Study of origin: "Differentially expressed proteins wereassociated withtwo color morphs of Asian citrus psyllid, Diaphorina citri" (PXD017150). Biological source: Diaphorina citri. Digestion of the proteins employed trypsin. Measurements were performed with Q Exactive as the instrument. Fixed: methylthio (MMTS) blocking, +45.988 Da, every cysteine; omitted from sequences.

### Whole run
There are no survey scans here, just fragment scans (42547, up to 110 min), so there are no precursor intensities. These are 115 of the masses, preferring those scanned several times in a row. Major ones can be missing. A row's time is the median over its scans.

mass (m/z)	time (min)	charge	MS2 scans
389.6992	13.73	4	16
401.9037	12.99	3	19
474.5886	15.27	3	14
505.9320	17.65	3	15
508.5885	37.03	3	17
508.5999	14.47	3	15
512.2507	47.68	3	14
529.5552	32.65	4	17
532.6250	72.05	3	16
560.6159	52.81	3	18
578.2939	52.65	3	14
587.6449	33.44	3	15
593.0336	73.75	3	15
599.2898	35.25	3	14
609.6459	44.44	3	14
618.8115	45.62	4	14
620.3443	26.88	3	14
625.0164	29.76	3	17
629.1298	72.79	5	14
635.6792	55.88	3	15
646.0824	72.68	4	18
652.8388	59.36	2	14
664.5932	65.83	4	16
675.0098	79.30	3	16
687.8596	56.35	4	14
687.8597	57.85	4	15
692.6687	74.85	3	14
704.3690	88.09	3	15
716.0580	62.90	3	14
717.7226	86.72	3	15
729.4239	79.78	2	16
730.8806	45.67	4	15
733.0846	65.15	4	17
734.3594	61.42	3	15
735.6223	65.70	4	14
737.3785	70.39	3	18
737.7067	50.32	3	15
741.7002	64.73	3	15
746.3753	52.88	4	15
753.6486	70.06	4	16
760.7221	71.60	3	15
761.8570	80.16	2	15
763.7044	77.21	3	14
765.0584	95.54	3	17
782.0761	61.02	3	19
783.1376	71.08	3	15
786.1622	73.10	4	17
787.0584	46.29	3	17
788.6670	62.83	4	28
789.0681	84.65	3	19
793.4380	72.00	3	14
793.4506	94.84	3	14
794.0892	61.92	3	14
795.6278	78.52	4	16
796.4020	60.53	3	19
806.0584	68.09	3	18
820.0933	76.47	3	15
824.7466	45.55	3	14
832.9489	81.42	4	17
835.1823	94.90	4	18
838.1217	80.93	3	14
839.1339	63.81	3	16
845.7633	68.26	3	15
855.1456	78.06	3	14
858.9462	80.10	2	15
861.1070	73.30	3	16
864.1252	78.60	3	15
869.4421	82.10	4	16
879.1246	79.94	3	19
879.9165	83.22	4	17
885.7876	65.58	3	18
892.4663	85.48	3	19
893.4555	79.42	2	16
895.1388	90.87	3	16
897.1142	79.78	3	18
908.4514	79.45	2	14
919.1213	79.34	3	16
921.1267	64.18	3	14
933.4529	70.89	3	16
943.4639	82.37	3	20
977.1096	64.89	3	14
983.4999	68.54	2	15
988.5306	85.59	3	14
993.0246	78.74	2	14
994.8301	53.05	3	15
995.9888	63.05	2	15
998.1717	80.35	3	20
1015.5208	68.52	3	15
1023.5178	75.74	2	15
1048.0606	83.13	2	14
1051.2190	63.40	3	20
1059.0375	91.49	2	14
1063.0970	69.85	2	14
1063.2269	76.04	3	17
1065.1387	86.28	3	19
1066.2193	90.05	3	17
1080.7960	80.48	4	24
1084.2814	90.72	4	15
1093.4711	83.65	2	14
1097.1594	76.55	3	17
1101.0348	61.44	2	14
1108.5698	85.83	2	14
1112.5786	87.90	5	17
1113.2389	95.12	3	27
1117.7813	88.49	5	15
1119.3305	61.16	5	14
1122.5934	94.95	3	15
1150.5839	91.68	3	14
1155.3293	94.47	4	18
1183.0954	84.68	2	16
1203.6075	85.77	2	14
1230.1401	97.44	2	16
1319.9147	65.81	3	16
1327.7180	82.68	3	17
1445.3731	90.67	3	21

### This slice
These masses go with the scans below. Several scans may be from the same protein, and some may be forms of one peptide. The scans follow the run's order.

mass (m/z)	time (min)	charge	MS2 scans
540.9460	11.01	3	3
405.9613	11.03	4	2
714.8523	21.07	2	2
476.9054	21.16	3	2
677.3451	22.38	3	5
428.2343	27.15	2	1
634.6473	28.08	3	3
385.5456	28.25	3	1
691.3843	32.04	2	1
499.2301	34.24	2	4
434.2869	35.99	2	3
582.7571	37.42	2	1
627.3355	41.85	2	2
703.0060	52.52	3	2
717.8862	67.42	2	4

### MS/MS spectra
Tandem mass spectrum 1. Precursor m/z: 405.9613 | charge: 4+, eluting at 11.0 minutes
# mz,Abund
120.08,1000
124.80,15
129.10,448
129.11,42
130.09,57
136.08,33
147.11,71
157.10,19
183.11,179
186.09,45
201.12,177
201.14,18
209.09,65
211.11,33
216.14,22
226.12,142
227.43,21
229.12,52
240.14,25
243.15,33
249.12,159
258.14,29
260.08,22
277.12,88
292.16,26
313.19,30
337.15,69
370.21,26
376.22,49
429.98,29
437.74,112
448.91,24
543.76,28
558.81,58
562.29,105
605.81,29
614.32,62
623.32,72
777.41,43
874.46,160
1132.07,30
Peptide call: FEVENKPSKGETQK (0.99)
Identified fragments:
120.08  imm(F)
129.10  y1-H2O
130.09  y1-NH3
147.11  y1
201.12  internal-EV-CO
211.11  internal-EV-H2O
216.14  internal-SK
229.12  internal-EV
243.15  internal-NK
249.12  a2
258.14  y2-NH3
277.12  b2
292.16  y8³⁺
313.19  internal-KPS
370.21  internal-PSKG
376.22  y3
437.74  y8²⁺
448.91  y12³⁺
558.81  y10²⁺
562.29  y5
614.32  y11-H2O²⁺
623.32  y11²⁺
777.41  y7
874.46  y8

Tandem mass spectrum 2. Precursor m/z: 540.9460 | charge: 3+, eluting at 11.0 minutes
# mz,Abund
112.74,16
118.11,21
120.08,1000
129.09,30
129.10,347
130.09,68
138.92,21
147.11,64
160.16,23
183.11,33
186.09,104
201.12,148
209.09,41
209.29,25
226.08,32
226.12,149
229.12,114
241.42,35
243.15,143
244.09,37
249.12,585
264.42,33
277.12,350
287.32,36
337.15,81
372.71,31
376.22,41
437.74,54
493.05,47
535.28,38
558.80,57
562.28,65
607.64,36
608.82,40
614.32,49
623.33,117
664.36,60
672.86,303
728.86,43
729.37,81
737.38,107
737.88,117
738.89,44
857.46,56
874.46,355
Same neutral mass as scan 1, at another charge and at about the same time. Shared peaks include scan 1's b2, y1, y3, y5, y8, y8²⁺, y10²⁺ and y11²⁺.
Peptide call: FEVENKPSKGETQK (0.99)
Identified fragments:
120.08  imm(F)
129.10  y1-H2O
130.09  y1-NH3
147.11  y1
201.12  internal-EV-CO
226.08  internal-EN-H2O
229.12  internal-EV
243.15  internal-NK
244.09  internal-EN
249.12  a2
277.12  b2
376.22  y3
437.74  y8²⁺
535.28  parent-NH3³⁺
558.80  y10²⁺
562.28  y5
614.32  y11-H2O²⁺
623.33  y11²⁺
672.86  y12²⁺
728.86  b13-H2O²⁺
737.38  y13²⁺
737.88  y13²⁺ isotope
874.46  y8

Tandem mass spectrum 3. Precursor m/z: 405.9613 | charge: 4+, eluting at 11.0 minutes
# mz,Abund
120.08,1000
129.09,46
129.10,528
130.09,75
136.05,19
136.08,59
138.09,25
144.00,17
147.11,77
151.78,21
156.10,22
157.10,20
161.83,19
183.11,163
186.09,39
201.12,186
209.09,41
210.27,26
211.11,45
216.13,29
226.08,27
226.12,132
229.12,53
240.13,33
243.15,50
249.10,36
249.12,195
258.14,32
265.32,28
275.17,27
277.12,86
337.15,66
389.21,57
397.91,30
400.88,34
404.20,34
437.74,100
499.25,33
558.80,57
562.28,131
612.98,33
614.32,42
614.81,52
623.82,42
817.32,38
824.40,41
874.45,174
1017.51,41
The same precursor as scan 1 and at about the same time. The peaks in common include that scan's b2, y1, y5, y8²⁺ and y10²⁺.
Peptide call: FEVENKPSKGETQK (0.99)
Identified fragments:
120.08  imm(F)
129.10  y1-H2O
130.09  y1-NH3
138.09  y2²⁺
147.11  y1
201.12  internal-EV-CO
211.11  internal-EV-H2O
216.13  internal-SK
229.12  internal-EV
243.15  internal-NK
249.12  a2
258.14  y2-NH3
275.17  y2
277.12  b2
389.21  y7²⁺
437.74  y8²⁺
499.25  internal-PSKGE
558.80  y10²⁺
562.28  y5
614.32  y11-H2O²⁺
614.81  y11-NH3²⁺

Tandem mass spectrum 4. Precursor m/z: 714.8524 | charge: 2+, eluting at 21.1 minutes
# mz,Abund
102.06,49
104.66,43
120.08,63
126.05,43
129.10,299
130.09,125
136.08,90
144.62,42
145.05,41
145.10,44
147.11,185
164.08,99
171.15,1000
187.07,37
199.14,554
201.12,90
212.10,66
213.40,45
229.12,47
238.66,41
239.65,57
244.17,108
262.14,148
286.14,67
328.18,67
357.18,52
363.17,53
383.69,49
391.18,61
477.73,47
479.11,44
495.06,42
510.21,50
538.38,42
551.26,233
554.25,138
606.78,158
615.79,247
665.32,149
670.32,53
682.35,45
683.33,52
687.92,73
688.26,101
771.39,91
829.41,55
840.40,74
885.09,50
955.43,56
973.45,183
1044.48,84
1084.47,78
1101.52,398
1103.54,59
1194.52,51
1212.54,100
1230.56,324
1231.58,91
Peptide call: VVEGAGSFKYEDK (0.99)
Identified fragments:
102.06  imm(E)
120.08  imm(F)
129.10  y1-H2O
130.09  y1-NH3
136.08  imm(Y)
147.11  y1
171.15  a2
187.07  internal-EG
199.14  b2
262.14  y2
286.14  internal-VEG
328.18  b3
357.18  internal-VEGA
391.18  y3
551.26  y10²⁺
554.25  y4
606.78  y11-H2O²⁺
615.79  y11²⁺
665.32  y12²⁺
829.41  y6
973.45  y8
1044.48  y9
1101.52  y10
1212.54  y11-H2O
1230.56  y11

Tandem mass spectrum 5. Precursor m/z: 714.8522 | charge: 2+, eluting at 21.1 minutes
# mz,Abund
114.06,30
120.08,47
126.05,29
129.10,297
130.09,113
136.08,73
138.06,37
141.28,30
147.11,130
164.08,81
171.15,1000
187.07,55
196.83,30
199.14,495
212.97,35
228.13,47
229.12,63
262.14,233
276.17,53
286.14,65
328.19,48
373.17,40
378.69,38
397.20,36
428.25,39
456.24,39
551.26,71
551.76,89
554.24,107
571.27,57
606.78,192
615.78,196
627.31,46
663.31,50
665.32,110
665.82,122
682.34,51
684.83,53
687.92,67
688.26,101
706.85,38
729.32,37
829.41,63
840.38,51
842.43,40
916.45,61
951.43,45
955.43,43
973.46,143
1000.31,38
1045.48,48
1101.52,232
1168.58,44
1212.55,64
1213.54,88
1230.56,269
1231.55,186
The same precursor as scan 4 and at about the same time. The peaks in common include that scan's y4, y6, y8, y10, y10²⁺, y11, y11²⁺ and y12²⁺.
Peptide call: VVEGAGSFKYEDK (0.99)
Identified fragments:
120.08  imm(F)
129.10  y1-H2O
130.09  y1-NH3
136.08  imm(Y)
147.11  y1
171.15  a2
187.07  internal-EG
199.14  b2
229.12  internal-VE
262.14  y2
276.17  internal-FK
286.14  internal-VEG
328.19  b3
373.17  y3-H2O
428.25  a5
456.24  b5
551.26  y10²⁺
551.76  y10²⁺ isotope
554.24  y4
606.78  y11-H2O²⁺
615.78  y11²⁺
665.32  y12²⁺
665.82  y12²⁺ isotope
682.34  y5
829.41  y6
973.46  y8
1101.52  y10
1212.55  y11-H2O
1213.54  y11-NH3
1230.56  y11

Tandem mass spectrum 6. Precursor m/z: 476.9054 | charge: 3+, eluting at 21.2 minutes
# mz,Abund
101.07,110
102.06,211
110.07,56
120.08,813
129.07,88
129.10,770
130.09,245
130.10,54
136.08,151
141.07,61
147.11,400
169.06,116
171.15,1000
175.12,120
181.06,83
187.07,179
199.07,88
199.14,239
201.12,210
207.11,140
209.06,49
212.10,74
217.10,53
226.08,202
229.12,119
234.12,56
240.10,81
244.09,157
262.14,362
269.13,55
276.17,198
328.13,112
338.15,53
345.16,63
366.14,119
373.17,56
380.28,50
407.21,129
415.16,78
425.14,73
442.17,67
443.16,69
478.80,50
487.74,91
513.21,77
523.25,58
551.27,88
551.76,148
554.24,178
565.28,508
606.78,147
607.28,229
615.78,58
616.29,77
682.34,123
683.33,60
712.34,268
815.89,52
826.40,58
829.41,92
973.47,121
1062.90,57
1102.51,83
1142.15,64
The same neutral mass as scan 4, in a different charge state and at about the same time. Recurring here: that scan's b2, y1, y2, y4, y6, y8, y10²⁺ and y11²⁺.
Peptide call: VVEGAGSFKYEDK (0.99)
Identified fragments:
101.07  internal-GA-CO
102.06  imm(E)
120.08  imm(F)
129.07  internal-GA
129.10  y1-H2O
130.09  y1-NH3
136.08  imm(Y)
147.11  y1
169.06  internal-EG-H2O
171.15  a2
187.07  internal-EG
199.14  b2
201.12  internal-VE-CO
229.12  internal-VE
262.14  y2
373.17  y3-H2O
551.27  y10²⁺
554.24  y4
606.78  y11-H2O²⁺
607.28  y11-NH3²⁺
615.78  y11²⁺
682.34  y5
829.41  y6
973.47  y8

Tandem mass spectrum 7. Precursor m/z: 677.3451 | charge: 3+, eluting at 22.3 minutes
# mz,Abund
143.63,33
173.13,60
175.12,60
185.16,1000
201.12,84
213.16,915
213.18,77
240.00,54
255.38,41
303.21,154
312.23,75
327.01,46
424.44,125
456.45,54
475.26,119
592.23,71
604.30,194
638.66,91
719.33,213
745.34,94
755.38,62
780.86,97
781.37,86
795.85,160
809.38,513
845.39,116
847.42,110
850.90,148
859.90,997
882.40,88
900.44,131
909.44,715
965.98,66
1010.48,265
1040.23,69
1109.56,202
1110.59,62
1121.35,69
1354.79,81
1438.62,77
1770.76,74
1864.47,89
Peptide call: VLVTGSSNYVYKDEGDRK (0.99)
Identified fragments:
173.13  internal-VT-CO
185.16  a2
201.12  internal-VT
213.16  b2
303.21  y2
312.23  b3
475.26  y4
604.30  y5
719.33  y6
780.86  y13²⁺
809.38  y14²⁺
847.42  y7
850.90  y15-H2O²⁺
859.90  y15²⁺
900.44  y16-H2O²⁺
909.44  y16²⁺
965.98  y17²⁺
1010.48  y8
1109.56  y9

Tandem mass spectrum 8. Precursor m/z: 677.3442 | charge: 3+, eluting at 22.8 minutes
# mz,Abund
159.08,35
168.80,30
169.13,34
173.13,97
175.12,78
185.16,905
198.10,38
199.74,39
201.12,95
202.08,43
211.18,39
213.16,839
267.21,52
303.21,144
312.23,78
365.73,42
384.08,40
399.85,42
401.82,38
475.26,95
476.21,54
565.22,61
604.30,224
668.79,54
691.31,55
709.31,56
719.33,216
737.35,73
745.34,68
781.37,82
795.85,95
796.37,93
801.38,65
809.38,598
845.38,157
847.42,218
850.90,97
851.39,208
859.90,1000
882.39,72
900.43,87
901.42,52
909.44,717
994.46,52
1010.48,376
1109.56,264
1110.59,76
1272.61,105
The same precursor as scan 7. Shared peaks include that scan's y5, y6, y7, y8, y9, y14²⁺, y15²⁺ and y16²⁺.
Peptide call: VLVTGSSNYVYKDEGDRK (0.99)
Identified fragments:
159.08  internal-TG
173.13  internal-VT-CO
185.16  a2
201.12  internal-VT
202.08  internal-SN
213.16  b2
303.21  y2
312.23  b3
475.26  y4
604.30  y5
719.33  y6
737.35  y12²⁺
809.38  y14²⁺
847.42  y7
850.90  y15-H2O²⁺
851.39  y15-NH3²⁺
859.90  y15²⁺
900.43  y16-H2O²⁺
909.44  y16²⁺
1010.48  y8
1109.56  y9
1272.61  y10

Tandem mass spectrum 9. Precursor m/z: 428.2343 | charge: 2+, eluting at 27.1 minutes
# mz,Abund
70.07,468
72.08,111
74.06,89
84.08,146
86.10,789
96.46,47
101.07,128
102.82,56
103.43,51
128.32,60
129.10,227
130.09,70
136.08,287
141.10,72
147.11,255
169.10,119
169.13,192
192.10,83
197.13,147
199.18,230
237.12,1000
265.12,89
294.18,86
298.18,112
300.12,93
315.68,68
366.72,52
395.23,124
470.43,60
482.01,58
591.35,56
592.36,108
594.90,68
Peptide call: TYPVTFK (0.95)
Identified fragments:
70.07  imm(P)
72.08  imm(V)
74.06  a1
84.08  imm(K-NH3)
129.10  y1-H2O
130.09  y1-NH3
136.08  imm(Y)
147.11  y1
169.13  internal-PV-CO
197.13  internal-PV
237.12  a2
265.12  b2
294.18  y2
298.18  internal-PVT
395.23  y3
591.35  y5

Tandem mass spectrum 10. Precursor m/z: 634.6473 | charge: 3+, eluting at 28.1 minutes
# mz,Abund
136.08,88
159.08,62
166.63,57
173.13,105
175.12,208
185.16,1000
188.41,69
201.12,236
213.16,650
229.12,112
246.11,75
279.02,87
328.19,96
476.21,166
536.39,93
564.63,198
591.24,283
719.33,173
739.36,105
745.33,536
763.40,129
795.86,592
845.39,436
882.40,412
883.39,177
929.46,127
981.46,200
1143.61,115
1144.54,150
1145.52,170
Against scan 8, this peptide measures about 128.09 Da lighter. Recurring here: that scan's b2. Shifted by that mass: scan 8's y2 to 175.12 (y1 here), y5 to 476.21 (y4 here), y6 to 591.24 (y5 here), y7 to 719.33 (y6 here), y8 to 882.40 (y7 here).
Peptide call: VLVTGSSNYVYKDEGDR (0.99)
Identified fragments:
136.08  imm(Y)
159.08  internal-TG
173.13  internal-VT-CO
175.12  y1
185.16  a2
201.12  internal-VT
213.16  b2
246.11  internal-TGS
476.21  y4
591.24  y5
719.33  y6
745.33  y13²⁺
795.86  y14²⁺
845.39  y15²⁺
882.40  y7
981.46  y8
1144.54  y9

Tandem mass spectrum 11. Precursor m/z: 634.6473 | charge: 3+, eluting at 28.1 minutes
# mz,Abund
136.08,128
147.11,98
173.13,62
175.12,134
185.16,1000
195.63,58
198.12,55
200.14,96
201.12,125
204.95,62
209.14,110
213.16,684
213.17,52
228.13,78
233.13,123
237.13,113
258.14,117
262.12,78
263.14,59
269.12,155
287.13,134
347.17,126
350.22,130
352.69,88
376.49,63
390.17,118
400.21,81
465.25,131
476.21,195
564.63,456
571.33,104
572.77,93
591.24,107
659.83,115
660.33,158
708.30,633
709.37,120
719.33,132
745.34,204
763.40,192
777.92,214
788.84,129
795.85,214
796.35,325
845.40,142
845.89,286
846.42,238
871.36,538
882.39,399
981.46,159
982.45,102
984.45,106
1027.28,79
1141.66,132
Same precursor as scan 10 and at about the same time. Recurring here: scan 10's y4, y5, y6, y7, y8, y13²⁺, y14²⁺ and y15²⁺.
Peptide call: VLVTGSSNYVYKDEGDR (0.99)
Identified fragments:
136.08  imm(Y)
173.13  internal-VT-CO
175.12  y1
185.16  a2
201.12  internal-VT
213.16  b2
258.14  internal-VTG
263.14  internal-YV
347.17  y3
476.21  y4
572.77  y9²⁺
591.24  y5
708.30  y12-NH3²⁺
719.33  y6
745.34  y13²⁺
795.85  y14²⁺
796.35  y14²⁺ isotope
845.40  y15²⁺
882.39  y7
981.46  y8

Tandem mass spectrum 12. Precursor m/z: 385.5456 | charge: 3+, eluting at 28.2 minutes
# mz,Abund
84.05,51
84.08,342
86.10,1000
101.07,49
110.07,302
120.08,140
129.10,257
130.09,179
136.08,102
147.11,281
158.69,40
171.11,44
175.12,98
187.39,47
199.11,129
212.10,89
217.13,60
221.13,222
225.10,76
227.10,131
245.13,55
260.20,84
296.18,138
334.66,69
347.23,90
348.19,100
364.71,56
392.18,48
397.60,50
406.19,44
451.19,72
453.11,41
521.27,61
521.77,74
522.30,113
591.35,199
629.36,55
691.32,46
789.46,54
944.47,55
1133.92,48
Peptide call: LPESHPFSLK (0.99)
Identified fragments:
84.05  imm(E-H2O)
84.08  imm(K-NH3)
86.10  imm(L/I)
110.07  imm(H)
120.08  imm(F)
129.10  y1-H2O
130.09  y1-NH3
147.11  y1
199.11  internal-PE-CO
225.10  internal-SH
227.10  internal-PE
260.20  y2
296.18  y5²⁺
347.23  y3
364.71  y6²⁺
451.19  internal-PESH
521.27  y9²⁺
521.77  y9²⁺ isotope
591.35  y5
944.47  y8

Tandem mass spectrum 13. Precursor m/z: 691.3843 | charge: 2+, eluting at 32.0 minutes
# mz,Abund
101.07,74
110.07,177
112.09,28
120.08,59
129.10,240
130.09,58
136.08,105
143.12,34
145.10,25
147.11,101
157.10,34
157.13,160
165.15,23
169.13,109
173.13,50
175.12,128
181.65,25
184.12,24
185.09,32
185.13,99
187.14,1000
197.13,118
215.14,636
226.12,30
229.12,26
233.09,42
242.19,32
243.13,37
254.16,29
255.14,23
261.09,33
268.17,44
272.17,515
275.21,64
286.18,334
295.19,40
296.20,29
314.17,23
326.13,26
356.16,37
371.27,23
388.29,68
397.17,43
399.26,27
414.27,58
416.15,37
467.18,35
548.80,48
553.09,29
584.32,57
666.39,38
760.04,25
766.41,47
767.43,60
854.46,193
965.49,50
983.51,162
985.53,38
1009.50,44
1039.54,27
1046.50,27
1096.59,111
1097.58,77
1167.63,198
Peptide call: TLALESTYDLKK (0.99)
Identified fragments:
129.10  y1-H2O
130.09  y1-NH3
136.08  imm(Y)
147.11  y1
157.13  internal-LA-CO
185.13  internal-LA
187.14  a2
197.13  b2-H2O
215.14  b2
229.12  internal-DL
242.19  internal-LK
243.13  internal-LE
268.17  b3-H2O
275.21  y2
286.18  b3
314.17  internal-ALE
371.27  y3-NH3
388.29  y3
399.26  b4
467.18  internal-STYD
548.80  y9²⁺
584.32  y10²⁺
666.39  y5
767.43  y6
854.46  y7
965.49  y8-H2O
983.51  y8
1096.59  y9
1167.63  y10

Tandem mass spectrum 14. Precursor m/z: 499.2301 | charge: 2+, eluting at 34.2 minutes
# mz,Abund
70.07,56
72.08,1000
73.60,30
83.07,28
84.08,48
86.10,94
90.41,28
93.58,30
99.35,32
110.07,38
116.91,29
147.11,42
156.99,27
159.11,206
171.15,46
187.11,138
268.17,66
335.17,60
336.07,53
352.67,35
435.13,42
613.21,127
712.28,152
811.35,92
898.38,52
Peptide call: VSVVCEGMK (0.99)
Identified fragments:
72.08  imm(V)
84.08  imm(K-NH3)
147.11  y1
159.11  a2
187.11  b2
268.17  b3-H2O
335.17  y3
336.07  internal-CEG
435.13  internal-VCEG
613.21  y5
712.28  y6
811.35  y7
898.38  y8

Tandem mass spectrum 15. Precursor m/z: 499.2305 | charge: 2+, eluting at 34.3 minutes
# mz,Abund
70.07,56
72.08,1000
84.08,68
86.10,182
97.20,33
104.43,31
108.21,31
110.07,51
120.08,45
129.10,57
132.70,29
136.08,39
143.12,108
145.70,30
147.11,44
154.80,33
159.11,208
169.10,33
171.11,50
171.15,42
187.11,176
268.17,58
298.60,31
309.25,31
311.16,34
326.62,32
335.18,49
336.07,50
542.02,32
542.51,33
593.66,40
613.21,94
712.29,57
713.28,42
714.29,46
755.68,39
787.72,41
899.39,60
Same precursor as scan 14 and at about the same time. Recurring here: that scan's b2, y1, y3, y5 and y6.
Peptide call: VSVVCEGMK (0.99)
Identified fragments:
72.08  imm(V)
84.08  imm(K-NH3)
129.10  y1-H2O
147.11  y1
159.11  a2
169.10  b2-H2O
187.11  b2
268.17  b3-H2O
335.18  y3
336.07  internal-CEG
613.21  y5
712.29  y6

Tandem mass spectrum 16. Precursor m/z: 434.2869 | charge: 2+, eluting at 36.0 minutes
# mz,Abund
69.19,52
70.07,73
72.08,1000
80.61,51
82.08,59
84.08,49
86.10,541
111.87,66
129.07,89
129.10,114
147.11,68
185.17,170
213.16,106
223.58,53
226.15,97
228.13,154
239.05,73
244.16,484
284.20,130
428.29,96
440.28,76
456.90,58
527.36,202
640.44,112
Peptide call: AGVIVALPK (0.99)
Identified fragments:
70.07  imm(P)
72.08  imm(V)
84.08  imm(K-NH3)
86.10  imm(L/I)
129.07  b2
129.10  y1-H2O
147.11  y1
185.17  internal-VI-CO
213.16  internal-VI
226.15  y2-H2O
228.13  b3
244.16  y2
284.20  internal-IVA
428.29  y4
527.36  y5
640.44  y6

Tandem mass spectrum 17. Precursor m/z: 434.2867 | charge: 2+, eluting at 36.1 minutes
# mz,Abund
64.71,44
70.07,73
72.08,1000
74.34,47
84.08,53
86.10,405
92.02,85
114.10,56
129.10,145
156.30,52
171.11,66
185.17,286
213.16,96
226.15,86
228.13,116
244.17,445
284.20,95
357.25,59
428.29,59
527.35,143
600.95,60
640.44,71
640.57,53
The same precursor as scan 16 and at about the same time. The peaks in common include that scan's b3, y2, y4, y5 and y6.
Peptide call: AGVIVALPK (0.99)
Identified fragments:
70.07  imm(P)
72.08  imm(V)
84.08  imm(K-NH3)
86.10  imm(L/I)
129.10  y1-H2O
171.11  internal-VA
185.17  internal-VI-CO
213.16  internal-VI
226.15  y2-H2O
228.13  b3
244.17  y2
284.20  internal-IVA
357.25  y3
428.29  y4
527.35  y5
640.44  y6

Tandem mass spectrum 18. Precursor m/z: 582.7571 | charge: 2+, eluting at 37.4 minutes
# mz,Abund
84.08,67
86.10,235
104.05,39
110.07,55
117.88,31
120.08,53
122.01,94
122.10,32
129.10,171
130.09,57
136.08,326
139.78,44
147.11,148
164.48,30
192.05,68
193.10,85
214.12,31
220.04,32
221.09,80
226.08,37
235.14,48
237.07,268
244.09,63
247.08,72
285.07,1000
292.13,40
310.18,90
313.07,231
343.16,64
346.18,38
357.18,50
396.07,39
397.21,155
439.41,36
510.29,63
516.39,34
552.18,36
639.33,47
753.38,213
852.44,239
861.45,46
Peptide call: CYVNELSYK (0.99)
Identified fragments:
84.08  imm(K-NH3)
86.10  imm(L/I)
122.01  a1
129.10  y1-H2O
130.09  y1-NH3
136.08  imm(Y)
147.11  y1
214.12  internal-VN
226.08  internal-NE-H2O
244.09  internal-NE
285.07  a2
310.18  y2
313.07  b2
343.16  internal-VNE
357.18  internal-NEL
397.21  y3
510.29  y4
639.33  y5
753.38  y6
852.44  y7

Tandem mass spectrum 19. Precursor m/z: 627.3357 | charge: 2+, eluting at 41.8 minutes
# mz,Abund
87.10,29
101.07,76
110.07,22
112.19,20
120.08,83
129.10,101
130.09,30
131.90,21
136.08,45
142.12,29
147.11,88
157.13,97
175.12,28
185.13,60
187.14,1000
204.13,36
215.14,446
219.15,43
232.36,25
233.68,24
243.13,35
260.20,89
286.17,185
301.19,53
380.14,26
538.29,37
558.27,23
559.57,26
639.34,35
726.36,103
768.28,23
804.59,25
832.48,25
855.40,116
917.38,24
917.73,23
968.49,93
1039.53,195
Relative to scan 13, the neutral mass is about 128.10 Da lighter. Recurring here: scan 13's b2, b3 and y1. Shifted by that mass: scan 13's y3 to 260.20 (y2 here), y5 to 538.29 (y4 here), y6 to 639.34 (y5 here), y7 to 726.36 (y6 here), y9 to 968.49 (y8 here).
Peptide call: TLALESTYDLK (0.99)
Identified fragments:
129.10  y1-H2O
130.09  y1-NH3
136.08  imm(Y)
147.11  y1
157.13  internal-LA-CO
185.13  internal-LA
187.14  a2
215.14  b2
243.13  internal-LE
260.20  y2
286.17  b3
380.14  internal-TYD
538.29  y4
639.34  y5
726.36  y6
968.49  y8
1039.53  y9

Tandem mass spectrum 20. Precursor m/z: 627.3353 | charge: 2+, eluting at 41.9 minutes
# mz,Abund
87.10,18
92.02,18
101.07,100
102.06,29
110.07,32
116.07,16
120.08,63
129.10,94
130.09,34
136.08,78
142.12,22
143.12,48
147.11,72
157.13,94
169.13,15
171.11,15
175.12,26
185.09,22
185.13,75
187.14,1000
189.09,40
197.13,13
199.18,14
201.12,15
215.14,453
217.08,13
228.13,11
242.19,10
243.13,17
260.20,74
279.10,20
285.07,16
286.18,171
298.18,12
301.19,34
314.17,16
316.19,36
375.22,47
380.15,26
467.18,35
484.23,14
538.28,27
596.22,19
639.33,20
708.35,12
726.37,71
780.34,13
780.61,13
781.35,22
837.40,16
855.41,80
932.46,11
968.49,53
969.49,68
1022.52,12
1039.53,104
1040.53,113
The same precursor as scan 19 and at about the same time. Recurring here: scan 19's b3, y1, y2, y4, y5, y6, y8 and y9.
Peptide call: TLALESTYDLK (0.99)
Identified fragments:
102.06  imm(E)
129.10  y1-H2O
130.09  y1-NH3
136.08  imm(Y)
147.11  y1
157.13  internal-LA-CO
185.13  internal-LA
187.14  a2
189.09  internal-ST
197.13  b2-H2O
215.14  b2
217.08  internal-ES
242.19  y2-H2O
243.13  internal-LE
260.20  y2
279.10  internal-YD
286.18  b3
314.17  internal-ALE
375.22  y3
380.15  internal-TYD
467.18  internal-STYD
538.28  y4
639.33  y5
708.35  y6-H2O
726.37  y6
837.40  y7-H2O
855.41  y7
968.49  y8
1039.53  y9
1040.53  y9 isotope

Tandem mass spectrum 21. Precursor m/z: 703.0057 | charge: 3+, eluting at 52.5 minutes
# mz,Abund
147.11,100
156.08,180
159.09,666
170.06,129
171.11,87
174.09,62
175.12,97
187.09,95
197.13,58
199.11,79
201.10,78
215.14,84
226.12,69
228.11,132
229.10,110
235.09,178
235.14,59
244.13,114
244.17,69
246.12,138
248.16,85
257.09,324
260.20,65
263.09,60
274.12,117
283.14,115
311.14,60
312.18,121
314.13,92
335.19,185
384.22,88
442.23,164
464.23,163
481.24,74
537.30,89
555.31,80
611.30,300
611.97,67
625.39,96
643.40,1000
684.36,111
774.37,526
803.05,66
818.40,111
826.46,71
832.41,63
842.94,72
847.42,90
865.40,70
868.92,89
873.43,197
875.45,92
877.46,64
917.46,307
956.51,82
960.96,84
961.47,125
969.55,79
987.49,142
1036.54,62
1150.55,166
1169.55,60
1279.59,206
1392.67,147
Peptide call: WSPTDKIEYNVYFESTK (0.99)
Identified fragments:
147.11  y1
159.09  imm(W)
171.11  internal-PT-CO
199.11  internal-PT
244.13  internal-DK
246.12  a2
248.16  y2
274.12  b2
314.13  internal-PTD
335.19  y3
442.23  internal-PTDK
464.23  y4
555.31  internal-PTDKI
611.30  y5
611.97  y15³⁺
684.36  internal-PTDKIE
774.37  y6
818.40  y13²⁺
868.92  y14²⁺
873.43  y7
917.46  y15²⁺
960.96  y16²⁺
961.47  y16²⁺ isotope
987.49  y8
1150.55  y9
1279.59  y10
1392.67  y11

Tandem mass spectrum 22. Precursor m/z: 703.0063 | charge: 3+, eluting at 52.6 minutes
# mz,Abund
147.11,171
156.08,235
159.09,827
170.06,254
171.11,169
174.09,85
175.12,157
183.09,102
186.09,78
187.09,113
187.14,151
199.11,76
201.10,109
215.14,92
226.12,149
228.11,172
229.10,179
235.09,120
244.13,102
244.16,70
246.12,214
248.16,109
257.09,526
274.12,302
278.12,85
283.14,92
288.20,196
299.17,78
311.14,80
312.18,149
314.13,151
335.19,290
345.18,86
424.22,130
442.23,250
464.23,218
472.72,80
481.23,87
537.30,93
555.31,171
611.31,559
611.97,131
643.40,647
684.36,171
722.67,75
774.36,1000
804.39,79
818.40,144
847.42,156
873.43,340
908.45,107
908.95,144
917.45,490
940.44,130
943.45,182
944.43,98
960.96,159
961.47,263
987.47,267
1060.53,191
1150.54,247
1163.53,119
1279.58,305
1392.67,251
Same precursor as scan 21 and at about the same time. Shared peaks include scan 21's y8, y9, y10, y11, y13²⁺, y15²⁺, y15³⁺ and y16²⁺.
Peptide call: WSPTDKIEYNVYFESTK (0.99)
Identified fragments:
147.11  y1
159.09  imm(W)
171.11  internal-PT-CO
199.11  internal-PT
244.13  internal-DK
246.12  a2
248.16  y2
274.12  b2
278.12  internal-YN
311.14  internal-YF
314.13  internal-PTD
335.19  y3
345.18  internal-TDK
442.23  internal-PTDK
464.23  y4
555.31  internal-PTDKI
611.31  y5
611.97  y15³⁺
684.36  internal-PTDKIE
774.36  y6
818.40  y13²⁺
873.43  y7
908.45  y15-H2O²⁺
908.95  y15-NH3²⁺
917.45  y15²⁺
940.44  b8-NH3
960.96  y16²⁺
961.47  y16²⁺ isotope
987.47  y8
1150.54  y9
1279.58  y10
1392.67  y11

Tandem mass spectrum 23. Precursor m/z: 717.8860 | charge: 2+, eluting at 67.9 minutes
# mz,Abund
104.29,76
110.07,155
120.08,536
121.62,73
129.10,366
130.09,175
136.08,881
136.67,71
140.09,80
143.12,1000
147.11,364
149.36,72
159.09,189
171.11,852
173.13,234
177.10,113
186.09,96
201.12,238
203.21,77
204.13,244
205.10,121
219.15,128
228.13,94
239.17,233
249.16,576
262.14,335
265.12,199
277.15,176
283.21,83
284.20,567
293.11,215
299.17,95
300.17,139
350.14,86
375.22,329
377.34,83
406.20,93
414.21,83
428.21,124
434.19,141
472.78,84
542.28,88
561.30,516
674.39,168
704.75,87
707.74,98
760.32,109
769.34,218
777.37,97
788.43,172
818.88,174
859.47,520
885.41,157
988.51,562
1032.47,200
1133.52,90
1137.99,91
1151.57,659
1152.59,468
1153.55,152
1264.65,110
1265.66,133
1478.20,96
Peptide call: GLLYEANLWLDK (0.99)
Identified fragments:
129.10  y1-H2O
130.09  y1-NH3
136.08  imm(Y)
143.12  a2
147.11  y1
159.09  imm(W)
171.11  b2
186.09  internal-AN
228.13  internal-NL
249.16  internal-LY-CO
262.14  y2
265.12  internal-YE-CO
277.15  internal-LY
284.20  b3
293.11  internal-YE
299.17  internal-ANL
300.17  internal-LW
375.22  y3
406.20  internal-LYE
414.21  internal-NLW
428.21  internal-EANL
561.30  y4
674.39  y5
788.43  y6
859.47  y7
988.51  y8
1151.57  y9
1264.65  y10
1265.66  y10 isotope

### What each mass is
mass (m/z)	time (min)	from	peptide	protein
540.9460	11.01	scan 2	FEVENKPSKGETQK	LOW QUALITY PROTEIN: apolipophorins-like (A0A3Q0IJI9)
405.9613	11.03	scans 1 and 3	FEVENKPSKGETQK	LOW QUALITY PROTEIN: apolipophorins-like (A0A3Q0IJI9)
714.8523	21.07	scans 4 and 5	VVEGAGSFKYEDK	LOW QUALITY PROTEIN: apolipophorins-like (A0A3Q0IJI9)
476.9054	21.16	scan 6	VVEGAGSFKYEDK	LOW QUALITY PROTEIN: apolipophorins-like (A0A3Q0IJI9)
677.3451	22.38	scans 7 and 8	VLVTGSSNYVYKDEGDRK	LOW QUALITY PROTEIN: apolipophorins-like (A0A3Q0IJI9)
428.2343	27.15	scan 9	TYPVTFK	LOW QUALITY PROTEIN: apolipophorins-like (A0A3Q0IJI9)
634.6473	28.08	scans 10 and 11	VLVTGSSNYVYKDEGDR	LOW QUALITY PROTEIN: apolipophorins-like (A0A3Q0IJI9)
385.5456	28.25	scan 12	LPESHPFSLK	LOW QUALITY PROTEIN: apolipophorins-like (A0A3Q0IJI9)
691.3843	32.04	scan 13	TLALESTYDLKK	LOW QUALITY PROTEIN: apolipophorins-like (A0A3Q0IJI9)
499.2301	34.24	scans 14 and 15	VSVVCEGMK	LOW QUALITY PROTEIN: apolipophorins-like (A0A3Q0IJI9)
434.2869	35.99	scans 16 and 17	AGVIVALPK	LOW QUALITY PROTEIN: apolipophorins-like (A0A3Q0IJI9)
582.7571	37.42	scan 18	CYVNELSYK	LOW QUALITY PROTEIN: apolipophorins-like (A0A3Q0IJI9)
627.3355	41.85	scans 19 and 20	TLALESTYDLK	LOW QUALITY PROTEIN: apolipophorins-like (A0A3Q0IJI9)
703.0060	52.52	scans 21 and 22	WSPTDKIEYNVYFESTK	LOW QUALITY PROTEIN: apolipophorins-like (A0A3Q0IJI9)
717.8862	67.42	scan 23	GLLYEANLWLDK	LOW QUALITY PROTEIN: apolipophorins-like (A0A3Q0IJI9)

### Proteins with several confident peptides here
- Scans 1, 2, 3, 4, 5, 6, 7, 8, 9, 10, 11, 12, 13, 14, 15, 16, 17, 18, 19, 20, 21, 22 and 23: 13 peptides of LOW QUALITY PROTEIN: apolipophorins-like (LOC103505251, A0A3Q0IJI9). These scans cover residues 1688-1701, 1712-1749, 1769-1777, 1803-1811, 1839-1848, 1866-1891, 1893-1904 and 1907-1918 of its 3116 residues.